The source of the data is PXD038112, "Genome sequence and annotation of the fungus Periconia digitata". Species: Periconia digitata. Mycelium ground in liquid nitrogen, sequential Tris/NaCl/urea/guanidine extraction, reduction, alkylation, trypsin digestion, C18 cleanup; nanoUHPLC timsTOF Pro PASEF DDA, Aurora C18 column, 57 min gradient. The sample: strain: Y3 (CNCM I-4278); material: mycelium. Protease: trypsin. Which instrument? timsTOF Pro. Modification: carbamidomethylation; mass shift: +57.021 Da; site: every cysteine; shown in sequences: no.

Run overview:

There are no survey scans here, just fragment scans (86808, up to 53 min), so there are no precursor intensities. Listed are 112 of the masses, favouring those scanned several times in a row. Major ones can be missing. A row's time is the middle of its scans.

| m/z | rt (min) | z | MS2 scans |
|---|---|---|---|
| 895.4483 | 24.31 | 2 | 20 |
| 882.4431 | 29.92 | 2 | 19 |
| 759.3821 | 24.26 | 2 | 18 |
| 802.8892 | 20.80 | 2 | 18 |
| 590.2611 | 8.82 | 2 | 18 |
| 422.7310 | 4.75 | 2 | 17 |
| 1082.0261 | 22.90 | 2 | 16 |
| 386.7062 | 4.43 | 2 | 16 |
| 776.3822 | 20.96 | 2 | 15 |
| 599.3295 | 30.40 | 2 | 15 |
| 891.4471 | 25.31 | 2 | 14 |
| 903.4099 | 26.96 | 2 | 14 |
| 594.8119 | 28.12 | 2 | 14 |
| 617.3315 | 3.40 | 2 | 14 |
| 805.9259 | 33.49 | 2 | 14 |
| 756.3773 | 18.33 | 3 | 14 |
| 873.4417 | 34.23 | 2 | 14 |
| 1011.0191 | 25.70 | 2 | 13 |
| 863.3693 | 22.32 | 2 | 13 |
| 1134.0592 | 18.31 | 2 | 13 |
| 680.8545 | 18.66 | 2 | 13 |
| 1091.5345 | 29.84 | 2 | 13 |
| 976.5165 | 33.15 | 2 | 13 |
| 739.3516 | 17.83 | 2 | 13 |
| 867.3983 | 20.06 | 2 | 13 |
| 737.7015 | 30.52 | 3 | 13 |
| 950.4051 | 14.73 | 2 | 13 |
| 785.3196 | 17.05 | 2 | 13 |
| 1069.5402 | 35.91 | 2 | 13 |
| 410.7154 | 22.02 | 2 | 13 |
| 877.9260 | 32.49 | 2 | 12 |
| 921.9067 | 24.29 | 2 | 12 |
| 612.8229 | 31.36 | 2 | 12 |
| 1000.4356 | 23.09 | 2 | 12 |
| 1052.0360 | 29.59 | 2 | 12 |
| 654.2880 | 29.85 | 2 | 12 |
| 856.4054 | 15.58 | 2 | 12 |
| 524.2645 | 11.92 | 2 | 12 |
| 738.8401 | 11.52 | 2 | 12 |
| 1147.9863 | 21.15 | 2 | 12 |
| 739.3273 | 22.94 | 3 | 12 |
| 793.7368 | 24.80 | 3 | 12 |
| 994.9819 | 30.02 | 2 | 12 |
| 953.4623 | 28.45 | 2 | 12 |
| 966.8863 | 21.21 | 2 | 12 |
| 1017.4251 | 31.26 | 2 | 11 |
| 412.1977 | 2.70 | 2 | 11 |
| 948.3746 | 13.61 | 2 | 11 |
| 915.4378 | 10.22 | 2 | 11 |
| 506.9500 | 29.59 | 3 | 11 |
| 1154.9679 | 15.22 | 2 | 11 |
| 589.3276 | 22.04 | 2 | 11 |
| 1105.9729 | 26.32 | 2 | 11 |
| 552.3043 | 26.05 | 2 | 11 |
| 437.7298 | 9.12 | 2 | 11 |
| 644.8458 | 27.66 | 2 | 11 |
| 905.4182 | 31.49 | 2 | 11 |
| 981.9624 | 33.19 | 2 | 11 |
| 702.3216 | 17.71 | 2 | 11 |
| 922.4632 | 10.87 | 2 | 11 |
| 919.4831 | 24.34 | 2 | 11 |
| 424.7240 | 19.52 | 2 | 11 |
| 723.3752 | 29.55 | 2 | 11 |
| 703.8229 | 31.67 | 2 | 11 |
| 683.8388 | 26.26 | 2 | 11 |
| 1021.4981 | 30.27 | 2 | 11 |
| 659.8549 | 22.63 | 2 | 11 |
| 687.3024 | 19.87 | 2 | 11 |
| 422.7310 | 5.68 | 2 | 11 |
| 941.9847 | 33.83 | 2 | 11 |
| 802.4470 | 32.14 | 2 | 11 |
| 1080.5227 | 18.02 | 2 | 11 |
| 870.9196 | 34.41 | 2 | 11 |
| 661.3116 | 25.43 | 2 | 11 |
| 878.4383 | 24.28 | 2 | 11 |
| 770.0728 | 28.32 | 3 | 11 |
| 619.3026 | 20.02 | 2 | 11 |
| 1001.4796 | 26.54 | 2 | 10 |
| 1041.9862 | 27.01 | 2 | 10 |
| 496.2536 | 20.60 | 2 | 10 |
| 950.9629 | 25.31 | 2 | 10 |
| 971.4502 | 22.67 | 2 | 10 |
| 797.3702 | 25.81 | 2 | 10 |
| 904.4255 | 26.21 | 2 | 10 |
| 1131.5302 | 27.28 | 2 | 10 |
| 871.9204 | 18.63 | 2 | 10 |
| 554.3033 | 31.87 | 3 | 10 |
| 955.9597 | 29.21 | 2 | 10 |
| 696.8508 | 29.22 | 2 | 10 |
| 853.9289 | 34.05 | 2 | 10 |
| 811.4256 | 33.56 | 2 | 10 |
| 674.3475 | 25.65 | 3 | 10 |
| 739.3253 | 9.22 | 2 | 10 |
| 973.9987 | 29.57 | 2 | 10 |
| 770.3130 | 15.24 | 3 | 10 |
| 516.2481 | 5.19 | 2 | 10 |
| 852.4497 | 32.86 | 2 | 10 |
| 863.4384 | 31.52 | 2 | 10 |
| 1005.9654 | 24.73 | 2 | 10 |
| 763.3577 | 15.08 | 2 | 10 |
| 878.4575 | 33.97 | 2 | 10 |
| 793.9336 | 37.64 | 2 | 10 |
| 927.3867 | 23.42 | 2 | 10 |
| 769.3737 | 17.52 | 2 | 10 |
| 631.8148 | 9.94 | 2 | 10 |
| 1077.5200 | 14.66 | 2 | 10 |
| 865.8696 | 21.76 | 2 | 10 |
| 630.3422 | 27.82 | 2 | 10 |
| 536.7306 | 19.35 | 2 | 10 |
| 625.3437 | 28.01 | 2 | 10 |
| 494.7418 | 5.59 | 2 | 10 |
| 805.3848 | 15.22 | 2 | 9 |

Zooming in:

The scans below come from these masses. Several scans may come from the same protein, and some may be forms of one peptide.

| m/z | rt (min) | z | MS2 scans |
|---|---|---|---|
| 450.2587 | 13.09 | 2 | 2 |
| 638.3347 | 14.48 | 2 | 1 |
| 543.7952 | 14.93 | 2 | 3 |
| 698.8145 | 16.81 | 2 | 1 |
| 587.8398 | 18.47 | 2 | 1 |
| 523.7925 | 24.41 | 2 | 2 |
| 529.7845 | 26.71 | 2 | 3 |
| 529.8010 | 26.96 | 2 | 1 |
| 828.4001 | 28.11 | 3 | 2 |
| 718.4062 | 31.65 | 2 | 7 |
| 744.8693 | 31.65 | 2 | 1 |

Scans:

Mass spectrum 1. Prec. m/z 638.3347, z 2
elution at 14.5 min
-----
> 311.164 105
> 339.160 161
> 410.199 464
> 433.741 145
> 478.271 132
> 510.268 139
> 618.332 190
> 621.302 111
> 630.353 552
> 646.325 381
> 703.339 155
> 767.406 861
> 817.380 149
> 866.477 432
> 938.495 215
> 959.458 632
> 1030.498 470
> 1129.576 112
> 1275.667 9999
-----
Annotation:
y7	630.353
y8 +H	767.406
y9 +V	866.477
y9++	433.741
b3 +[Gln->pyro-Glu]-QNI	339.160
b4 +A	410.199
b6 +VH	646.325
b7 +G	703.339
b8 +N	817.380
b10 +AA	959.458
b11 +A	1030.498
b12 +V	1129.576
a3	311.164
a6	618.332
p	1275.667
Sequence: [Gln->pyro-Glu]-QNIAVHGNAAAVK
Confidence: very strong
Other candidates: none found
Source protein: P/Homo B domain-containing protein (PDIGIT_LOCUS2050, A0A9W4U561)

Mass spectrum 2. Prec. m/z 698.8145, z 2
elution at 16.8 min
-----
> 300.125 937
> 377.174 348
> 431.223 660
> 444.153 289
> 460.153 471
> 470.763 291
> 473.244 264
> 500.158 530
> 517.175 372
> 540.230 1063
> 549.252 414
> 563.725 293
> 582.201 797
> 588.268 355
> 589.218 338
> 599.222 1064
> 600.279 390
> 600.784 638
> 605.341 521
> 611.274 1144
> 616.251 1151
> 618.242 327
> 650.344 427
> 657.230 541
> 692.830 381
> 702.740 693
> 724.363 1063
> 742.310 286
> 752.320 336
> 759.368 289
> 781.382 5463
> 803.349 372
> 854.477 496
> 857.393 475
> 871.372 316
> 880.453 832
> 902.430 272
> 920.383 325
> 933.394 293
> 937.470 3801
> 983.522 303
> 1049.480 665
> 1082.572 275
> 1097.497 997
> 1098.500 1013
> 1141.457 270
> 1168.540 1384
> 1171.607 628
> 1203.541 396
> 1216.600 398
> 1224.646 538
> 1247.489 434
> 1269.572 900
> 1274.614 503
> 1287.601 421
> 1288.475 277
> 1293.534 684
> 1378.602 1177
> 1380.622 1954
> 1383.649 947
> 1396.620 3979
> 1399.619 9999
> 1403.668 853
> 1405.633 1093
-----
Annotation:
y3 +DSR	377.174
y4 +Y	540.230
y5 +A	611.274
y6 +L	724.363
y7 +G	781.382
y8 +V	880.453
y9 +G	937.470
y10 +C	1097.497
y10++	549.252
y11 +A	1168.540
b3 +NNA	300.125
b4 +C	460.153
b5 +G	517.175
b6 +V	616.251
b9 +GLA	857.393
b5-NH3	500.158
b6-NH3	599.222
p	1396.620
y10 iso1	1098.500
Sequence: NNACGVGLAYDSR
Confidence: very strong
Other candidates: none found
Source protein: P/Homo B domain-containing protein (PDIGIT_LOCUS2050, A0A9W4U561)

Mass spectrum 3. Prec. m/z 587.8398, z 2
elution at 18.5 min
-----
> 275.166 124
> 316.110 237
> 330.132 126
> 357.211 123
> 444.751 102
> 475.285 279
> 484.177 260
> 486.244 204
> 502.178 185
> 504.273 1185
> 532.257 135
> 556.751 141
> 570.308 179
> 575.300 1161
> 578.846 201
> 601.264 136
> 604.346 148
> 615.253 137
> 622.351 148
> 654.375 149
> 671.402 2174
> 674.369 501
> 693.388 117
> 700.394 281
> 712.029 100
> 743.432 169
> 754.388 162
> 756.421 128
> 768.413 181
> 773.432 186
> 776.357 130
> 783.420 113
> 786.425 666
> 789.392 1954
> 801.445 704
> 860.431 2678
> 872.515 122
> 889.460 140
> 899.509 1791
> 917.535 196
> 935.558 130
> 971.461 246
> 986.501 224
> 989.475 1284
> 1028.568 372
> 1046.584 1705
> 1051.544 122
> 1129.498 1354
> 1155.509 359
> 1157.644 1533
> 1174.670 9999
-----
Annotation:
y2 +QK	275.166
y4 +TV	475.285
y6 +PV	671.402
y7 +D	786.425
y8 +L	899.509
y9 +F	1046.584
b4	504.273
b6 +PV	700.394
b7 +T	801.445
b9 +VQ	1028.568
y3-NH3	357.211
y6-NH3	654.375
y7-H2O	768.413
b7-H2O	783.420
p-H2O++	578.846
p	1174.670
Sequence: KFLDPVTVQK
Confidence: very strong
Other candidates: none found
Source protein: CRAL-TRIO domain-containing protein (PDIGIT_LOCUS12139, A0A9W4UQL7)
Probably mixed in: DAEADVAEEVK (2+), giving b3 316.110, y5 575.300, y6 674.369, y7 789.392, y8 860.431

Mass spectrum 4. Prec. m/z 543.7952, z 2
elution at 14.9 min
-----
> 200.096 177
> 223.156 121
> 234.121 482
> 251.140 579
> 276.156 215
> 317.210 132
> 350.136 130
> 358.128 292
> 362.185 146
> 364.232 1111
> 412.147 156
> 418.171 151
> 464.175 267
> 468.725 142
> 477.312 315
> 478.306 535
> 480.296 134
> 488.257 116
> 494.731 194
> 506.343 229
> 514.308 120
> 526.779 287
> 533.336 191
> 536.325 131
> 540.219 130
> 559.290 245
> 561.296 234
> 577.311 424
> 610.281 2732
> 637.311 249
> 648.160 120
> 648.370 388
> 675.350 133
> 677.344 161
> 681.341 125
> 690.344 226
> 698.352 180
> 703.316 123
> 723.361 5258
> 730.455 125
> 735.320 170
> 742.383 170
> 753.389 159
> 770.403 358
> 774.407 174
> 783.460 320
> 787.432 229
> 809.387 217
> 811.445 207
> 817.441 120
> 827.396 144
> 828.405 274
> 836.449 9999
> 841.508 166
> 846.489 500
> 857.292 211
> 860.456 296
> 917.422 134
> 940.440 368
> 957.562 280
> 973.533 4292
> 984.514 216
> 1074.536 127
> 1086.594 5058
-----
Annotation:
y2 +EK	276.156
y6	610.281
y7 +L	723.361
y7++	362.185
y8 +I	836.449
b3 +IHI	364.232
b4 +L	477.312
b7 +GGG	648.370
b8 +Y	811.445
a2	223.156
p	1086.594
Sequence: IHILGGGYEK
Confidence: very strong
Other candidates: none found
Source protein: CRAL-TRIO domain-containing protein (PDIGIT_LOCUS12139, A0A9W4UQL7)

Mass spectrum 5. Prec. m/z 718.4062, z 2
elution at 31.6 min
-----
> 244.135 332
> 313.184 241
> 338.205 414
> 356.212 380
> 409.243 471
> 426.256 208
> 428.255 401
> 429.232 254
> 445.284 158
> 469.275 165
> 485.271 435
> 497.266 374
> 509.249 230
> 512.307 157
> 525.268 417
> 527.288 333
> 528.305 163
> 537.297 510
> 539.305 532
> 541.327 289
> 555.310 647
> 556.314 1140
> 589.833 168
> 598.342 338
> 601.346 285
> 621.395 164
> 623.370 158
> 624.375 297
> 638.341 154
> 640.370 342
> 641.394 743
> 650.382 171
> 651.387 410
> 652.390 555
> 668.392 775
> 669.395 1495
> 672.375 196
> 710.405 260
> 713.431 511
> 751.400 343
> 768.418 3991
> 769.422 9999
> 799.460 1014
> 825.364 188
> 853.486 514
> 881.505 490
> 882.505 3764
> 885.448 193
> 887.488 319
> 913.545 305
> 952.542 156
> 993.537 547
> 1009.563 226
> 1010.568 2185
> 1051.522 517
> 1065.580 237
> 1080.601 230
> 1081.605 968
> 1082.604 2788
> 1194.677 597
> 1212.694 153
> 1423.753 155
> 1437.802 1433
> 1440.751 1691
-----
Annotation:
y7	768.418
y8 +I	881.505
y9 +Q	1009.563
y10 +A	1080.601
b3 +ELL	356.212
b5 +AQ	555.310
b6 +I	668.392
y7-NH3	751.400
b3-H2O	338.205
b4-H2O	409.243
b5-H2O	537.297
b6-H2O	650.382
Sequence: ELLAQIPAENLPK
Confidence: strong
Other candidates: none found
Source protein: CRAL-TRIO domain-containing protein (PDIGIT_LOCUS12139, A0A9W4UQL7)

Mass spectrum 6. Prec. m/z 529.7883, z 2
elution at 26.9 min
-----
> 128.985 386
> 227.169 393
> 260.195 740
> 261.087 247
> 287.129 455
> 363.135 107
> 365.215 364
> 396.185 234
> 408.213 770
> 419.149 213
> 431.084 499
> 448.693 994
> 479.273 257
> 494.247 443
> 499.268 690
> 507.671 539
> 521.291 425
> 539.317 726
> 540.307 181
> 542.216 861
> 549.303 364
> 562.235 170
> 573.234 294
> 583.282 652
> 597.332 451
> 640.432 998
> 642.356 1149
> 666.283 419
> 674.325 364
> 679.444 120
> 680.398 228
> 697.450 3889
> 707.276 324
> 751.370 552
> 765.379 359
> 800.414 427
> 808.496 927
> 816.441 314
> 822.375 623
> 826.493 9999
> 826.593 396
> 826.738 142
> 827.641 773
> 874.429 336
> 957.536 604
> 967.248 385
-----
Annotation:
y2 +IK	260.195
y6	640.432
y7 +G	697.450
y8 +E	826.493
y9 +M	957.536
y9++	479.273
b4	419.149
b6 +PG	573.234
y8-H2O	808.496
p-NH3++	521.291
int ME	261.087
Sequence: TMEGPGILIK
Confidence: strong
Other candidates: none found
Source protein: P/Homo B domain-containing protein (PDIGIT_LOCUS2050, A0A9W4U561)

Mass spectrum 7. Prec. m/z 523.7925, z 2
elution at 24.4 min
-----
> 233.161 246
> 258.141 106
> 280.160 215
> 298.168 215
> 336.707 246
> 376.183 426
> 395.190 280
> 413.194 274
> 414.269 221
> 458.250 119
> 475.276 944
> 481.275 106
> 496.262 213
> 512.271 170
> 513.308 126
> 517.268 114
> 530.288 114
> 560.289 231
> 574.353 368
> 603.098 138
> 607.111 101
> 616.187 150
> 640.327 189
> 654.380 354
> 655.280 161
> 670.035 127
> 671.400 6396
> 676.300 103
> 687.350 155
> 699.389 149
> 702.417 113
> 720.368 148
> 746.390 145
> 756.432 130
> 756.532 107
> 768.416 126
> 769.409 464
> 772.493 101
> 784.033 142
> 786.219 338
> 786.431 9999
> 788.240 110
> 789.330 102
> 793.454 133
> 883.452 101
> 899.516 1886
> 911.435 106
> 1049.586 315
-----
Relative to scan 3, the neutral mass is about 128.09 Da lighter. Recurring here: scan 3's y6, y7 and y8. Moved by the same mass: scan 3's b4 to 376.183 (b3 here).
Annotation:
y5	574.353
y6 +P	671.400
y7 +D	786.431
y8 +L	899.516
b3 +FLD	376.183
y2-NH3	258.141
y6-NH3	654.380
y7-H2O	768.416
y7-NH3	769.409
b8-NH3	883.452
a2	233.161
Sequence: FLDPVTVQK
Confidence: very strong
Other candidates: none found
Source protein: CRAL-TRIO domain-containing protein (PDIGIT_LOCUS12139, A0A9W4UQL7)

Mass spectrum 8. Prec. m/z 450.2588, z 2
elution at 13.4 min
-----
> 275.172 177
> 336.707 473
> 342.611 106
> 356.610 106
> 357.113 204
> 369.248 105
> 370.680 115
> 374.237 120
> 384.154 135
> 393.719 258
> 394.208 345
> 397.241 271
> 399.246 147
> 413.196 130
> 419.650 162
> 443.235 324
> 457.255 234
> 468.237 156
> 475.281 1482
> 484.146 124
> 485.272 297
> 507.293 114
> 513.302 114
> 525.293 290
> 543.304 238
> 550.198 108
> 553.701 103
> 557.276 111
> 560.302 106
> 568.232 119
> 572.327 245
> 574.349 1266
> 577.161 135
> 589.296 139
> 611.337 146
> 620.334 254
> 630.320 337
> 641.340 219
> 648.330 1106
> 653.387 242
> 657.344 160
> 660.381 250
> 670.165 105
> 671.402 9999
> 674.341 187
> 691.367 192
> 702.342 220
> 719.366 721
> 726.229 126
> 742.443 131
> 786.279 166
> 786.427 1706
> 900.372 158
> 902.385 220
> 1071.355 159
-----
Relative to scan 7, this peptide measures about 147.07 Da lighter. Recurring here: that scan's y5, y6 and y7.
Annotation:
y2 +QK	275.172
y3 +V	374.237
y4 +T	475.281
y5 +V	574.349
y6 +P	671.402
y7 +D	786.427
y7++	393.719
y6-H2O	653.387
int PVTV	397.241
int DPVT	413.196
Sequence: LDPVTVQK
Confidence: very strong
Other candidates: none found
Source protein: CRAL-TRIO domain-containing protein (PDIGIT_LOCUS12139, A0A9W4UQL7)

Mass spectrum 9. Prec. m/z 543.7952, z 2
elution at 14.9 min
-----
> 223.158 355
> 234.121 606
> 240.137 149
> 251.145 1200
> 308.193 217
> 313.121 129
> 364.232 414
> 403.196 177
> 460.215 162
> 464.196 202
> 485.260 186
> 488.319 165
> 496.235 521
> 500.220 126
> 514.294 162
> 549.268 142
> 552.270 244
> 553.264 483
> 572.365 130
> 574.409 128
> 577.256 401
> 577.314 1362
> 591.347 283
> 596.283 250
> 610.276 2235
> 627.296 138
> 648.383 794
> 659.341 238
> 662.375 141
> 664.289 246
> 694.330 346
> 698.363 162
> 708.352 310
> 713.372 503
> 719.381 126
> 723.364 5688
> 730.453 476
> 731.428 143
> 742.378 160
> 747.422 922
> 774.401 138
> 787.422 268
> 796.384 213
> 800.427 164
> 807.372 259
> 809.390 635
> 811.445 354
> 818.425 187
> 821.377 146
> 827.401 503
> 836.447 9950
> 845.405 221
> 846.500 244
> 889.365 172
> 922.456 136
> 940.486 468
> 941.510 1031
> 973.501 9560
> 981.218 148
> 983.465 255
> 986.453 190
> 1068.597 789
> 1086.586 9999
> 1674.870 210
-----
Same precursor as scan 4 and at about the same time. Recurring here: that scan's b3, b7, b8, y6, y7 and y8.
Annotation:
y4	496.235
y5 +G	553.264
y6 +G	610.276
y7 +L	723.364
y8 +I	836.447
y9 +H	973.501
b3 +IHI	364.232
b7	648.383
b8 +Y	811.445
b9 +E	940.486
y8-H2O	818.425
a2	223.158
p	1086.586
Sequence: IHILGGGYEK
Confidence: very strong
Other candidates: none found
Source protein: CRAL-TRIO domain-containing protein (PDIGIT_LOCUS12139, A0A9W4UQL7)

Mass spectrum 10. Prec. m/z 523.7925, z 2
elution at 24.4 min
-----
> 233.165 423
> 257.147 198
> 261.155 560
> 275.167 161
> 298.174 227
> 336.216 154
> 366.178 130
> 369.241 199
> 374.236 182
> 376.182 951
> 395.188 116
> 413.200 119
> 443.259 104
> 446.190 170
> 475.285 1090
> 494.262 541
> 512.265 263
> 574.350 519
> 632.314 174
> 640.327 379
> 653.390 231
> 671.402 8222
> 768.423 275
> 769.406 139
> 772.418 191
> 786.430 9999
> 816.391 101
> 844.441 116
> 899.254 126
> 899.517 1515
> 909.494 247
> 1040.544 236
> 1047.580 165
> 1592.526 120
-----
Same precursor as scan 7 and at about the same time. The peaks in common include that scan's b3, y5, y6, y7 and y8.
Annotation:
y2 +QK	275.167
y3 +V	374.236
y4 +T	475.285
y5 +V	574.350
y6 +P	671.402
y7 +D	786.430
y8 +L	899.517
b2 +FL	261.155
b3 +D	376.182
b7	772.418
y6-H2O	653.390
y7-H2O	768.423
y7-NH3	769.406
a2	233.165
int PVT	298.174
int DPVT	413.200
Sequence: FLDPVTVQK
Confidence: very strong
Other candidates: none found
Source protein: CRAL-TRIO domain-containing protein (PDIGIT_LOCUS12139, A0A9W4UQL7)

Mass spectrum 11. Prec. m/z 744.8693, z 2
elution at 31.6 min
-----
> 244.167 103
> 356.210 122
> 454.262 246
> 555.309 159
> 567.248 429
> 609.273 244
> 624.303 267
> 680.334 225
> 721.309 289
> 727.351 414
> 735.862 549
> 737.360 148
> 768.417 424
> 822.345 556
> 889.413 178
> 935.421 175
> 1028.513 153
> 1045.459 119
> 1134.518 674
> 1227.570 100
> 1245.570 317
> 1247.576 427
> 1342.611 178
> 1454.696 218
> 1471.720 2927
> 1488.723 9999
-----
Annotation: no ion series assigned
Sequence: not identified

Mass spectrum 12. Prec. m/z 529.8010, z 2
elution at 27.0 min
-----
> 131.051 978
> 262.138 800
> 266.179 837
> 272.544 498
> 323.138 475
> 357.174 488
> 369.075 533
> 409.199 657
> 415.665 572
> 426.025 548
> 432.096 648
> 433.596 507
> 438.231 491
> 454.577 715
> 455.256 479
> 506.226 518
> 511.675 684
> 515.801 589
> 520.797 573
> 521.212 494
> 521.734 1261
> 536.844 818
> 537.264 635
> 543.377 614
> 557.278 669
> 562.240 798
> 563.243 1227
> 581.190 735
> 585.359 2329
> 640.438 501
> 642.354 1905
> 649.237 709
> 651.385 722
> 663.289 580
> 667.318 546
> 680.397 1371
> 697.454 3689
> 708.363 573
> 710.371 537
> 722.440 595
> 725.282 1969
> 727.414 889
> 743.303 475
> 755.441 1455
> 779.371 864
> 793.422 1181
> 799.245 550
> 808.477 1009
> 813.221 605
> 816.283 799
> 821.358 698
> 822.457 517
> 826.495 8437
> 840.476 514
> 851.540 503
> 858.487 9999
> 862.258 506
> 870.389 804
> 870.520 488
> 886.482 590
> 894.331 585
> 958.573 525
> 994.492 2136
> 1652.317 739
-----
Same precursor as scan 6 and at about the same time. The peaks in common include that scan's y6, y7 and y8.
Annotation:
y5	543.377
y6 +P	640.438
y7 +G	697.454
y8 +E	826.495
y8-H2O	808.477
p-H2O++	520.797
Sequence: TMEGPGILIK
Confidence: strong
Other candidates: none found
Source protein: P/Homo B domain-containing protein (PDIGIT_LOCUS2050, A0A9W4U561)

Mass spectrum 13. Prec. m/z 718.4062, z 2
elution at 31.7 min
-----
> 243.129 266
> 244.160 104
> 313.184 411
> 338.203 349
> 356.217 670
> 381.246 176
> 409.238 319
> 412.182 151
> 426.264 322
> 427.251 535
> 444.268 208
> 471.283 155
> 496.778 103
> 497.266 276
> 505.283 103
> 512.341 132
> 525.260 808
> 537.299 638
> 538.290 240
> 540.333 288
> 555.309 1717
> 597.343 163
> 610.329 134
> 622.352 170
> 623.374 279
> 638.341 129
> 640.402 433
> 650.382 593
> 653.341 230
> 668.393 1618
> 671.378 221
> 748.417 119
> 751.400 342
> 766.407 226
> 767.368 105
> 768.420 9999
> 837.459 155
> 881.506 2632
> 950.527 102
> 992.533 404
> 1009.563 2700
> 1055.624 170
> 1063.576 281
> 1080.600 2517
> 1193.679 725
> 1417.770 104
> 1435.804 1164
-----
Same precursor as scan 5 and at about the same time. The peaks in common include that scan's b3, b5, b6, y7, y8, y9 and y10.
Annotation:
y2 +PK	244.160
y4 +NL	471.283
y7 +PAE	768.420
y8 +I	881.506
y9 +Q	1009.563
y9++	505.283
y10 +A	1080.600
y11 +L	1193.679
y11++	597.343
b2 +EL	243.129
b3 +L	356.217
b4 +A	427.251
b5 +Q	555.309
b6 +I	668.393
y7-NH3	751.400
y9-NH3	992.533
y9-NH3++	496.778
y10-NH3	1063.576
b3-H2O	338.203
b4-H2O	409.238
b5-H2O	537.299
b5-NH3	538.290
b6-H2O	650.382
b7-NH3	748.417
a6	640.402
p	1435.804
int LAQ	313.184
int PAEN	412.182
int PAENL	525.260
Sequence: ELLAQIPAENLPK
Confidence: very strong
Other candidates: none found
Source protein: CRAL-TRIO domain-containing protein (PDIGIT_LOCUS12139, A0A9W4UQL7)

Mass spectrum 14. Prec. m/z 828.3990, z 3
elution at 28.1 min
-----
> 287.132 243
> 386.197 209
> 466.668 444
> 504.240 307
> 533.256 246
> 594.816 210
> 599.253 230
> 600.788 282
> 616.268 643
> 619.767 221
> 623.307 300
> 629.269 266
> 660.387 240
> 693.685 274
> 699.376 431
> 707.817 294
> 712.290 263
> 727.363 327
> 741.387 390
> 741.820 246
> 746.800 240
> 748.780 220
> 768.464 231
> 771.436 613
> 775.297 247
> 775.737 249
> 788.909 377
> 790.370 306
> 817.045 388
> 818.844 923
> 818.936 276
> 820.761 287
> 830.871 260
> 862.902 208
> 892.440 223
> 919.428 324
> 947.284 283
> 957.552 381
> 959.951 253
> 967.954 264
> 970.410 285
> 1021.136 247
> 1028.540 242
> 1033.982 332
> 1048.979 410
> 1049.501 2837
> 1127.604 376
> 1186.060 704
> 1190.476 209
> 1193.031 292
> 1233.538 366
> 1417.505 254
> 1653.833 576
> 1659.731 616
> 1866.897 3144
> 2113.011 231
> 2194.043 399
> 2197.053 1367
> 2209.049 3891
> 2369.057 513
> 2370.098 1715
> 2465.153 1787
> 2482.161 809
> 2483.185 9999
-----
Annotation:
y10++	600.788
y17++	967.954
y18++ +Y	1049.501
y19 +V	2197.053
b3 +ASQ	287.132
b4 +V	386.197
p	2483.185
Sequence: ASQVYGYVQTVSGISQNHYPER
Confidence: weak
Other candidates: none found
Source protein: CRAL-TRIO domain-containing protein (PDIGIT_LOCUS12139, A0A9W4UQL7), if the peptide is right

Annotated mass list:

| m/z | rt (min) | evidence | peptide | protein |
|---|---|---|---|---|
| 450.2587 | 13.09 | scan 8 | LDPVTVQK | CRAL-TRIO domain-containing protein (A0A9W4UQL7) |
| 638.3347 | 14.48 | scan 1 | [Gln->pyro-Glu]-QNIAVHGNAAAVK | P/Homo B domain-containing protein (A0A9W4U561) |
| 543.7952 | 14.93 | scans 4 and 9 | IHILGGGYEK | CRAL-TRIO domain-containing protein (A0A9W4UQL7) |
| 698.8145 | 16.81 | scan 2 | NNACGVGLAYDSR | P/Homo B domain-containing protein (A0A9W4U561) |
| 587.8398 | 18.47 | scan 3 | KFLDPVTVQK | CRAL-TRIO domain-containing protein (A0A9W4UQL7) |
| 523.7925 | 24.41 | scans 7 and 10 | FLDPVTVQK | CRAL-TRIO domain-containing protein (A0A9W4UQL7) |
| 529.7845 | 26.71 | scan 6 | TMEGPGILIK | P/Homo B domain-containing protein (A0A9W4U561) |
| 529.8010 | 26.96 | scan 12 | TMEGPGILIK | P/Homo B domain-containing protein (A0A9W4U561) |
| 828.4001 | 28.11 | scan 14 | ASQVYGYVQTVSGISQNHYPER (uncertain) | CRAL-TRIO domain-containing protein (A0A9W4UQL7), if the peptide is right |
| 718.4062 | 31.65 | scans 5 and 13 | ELLAQIPAENLPK | CRAL-TRIO domain-containing protein (A0A9W4UQL7) |
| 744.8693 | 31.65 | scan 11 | unassigned | - |

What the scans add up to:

- Scans 1, 2, 6 and 12: 3 peptides of P/Homo B domain-containing protein (PDIGIT_LOCUS2050, A0A9W4U561). These scans cover residues 125-137, 241-253 and 295-304 of its 835 residues.
- Scans 3, 4, 5, 7, 8, 9, 10 and 13: 5 peptides of CRAL-TRIO domain-containing protein (PDIGIT_LOCUS12139, A0A9W4UQL7). These scans cover residues 241-273 of its 352 residues. Scan 14 may belong here too.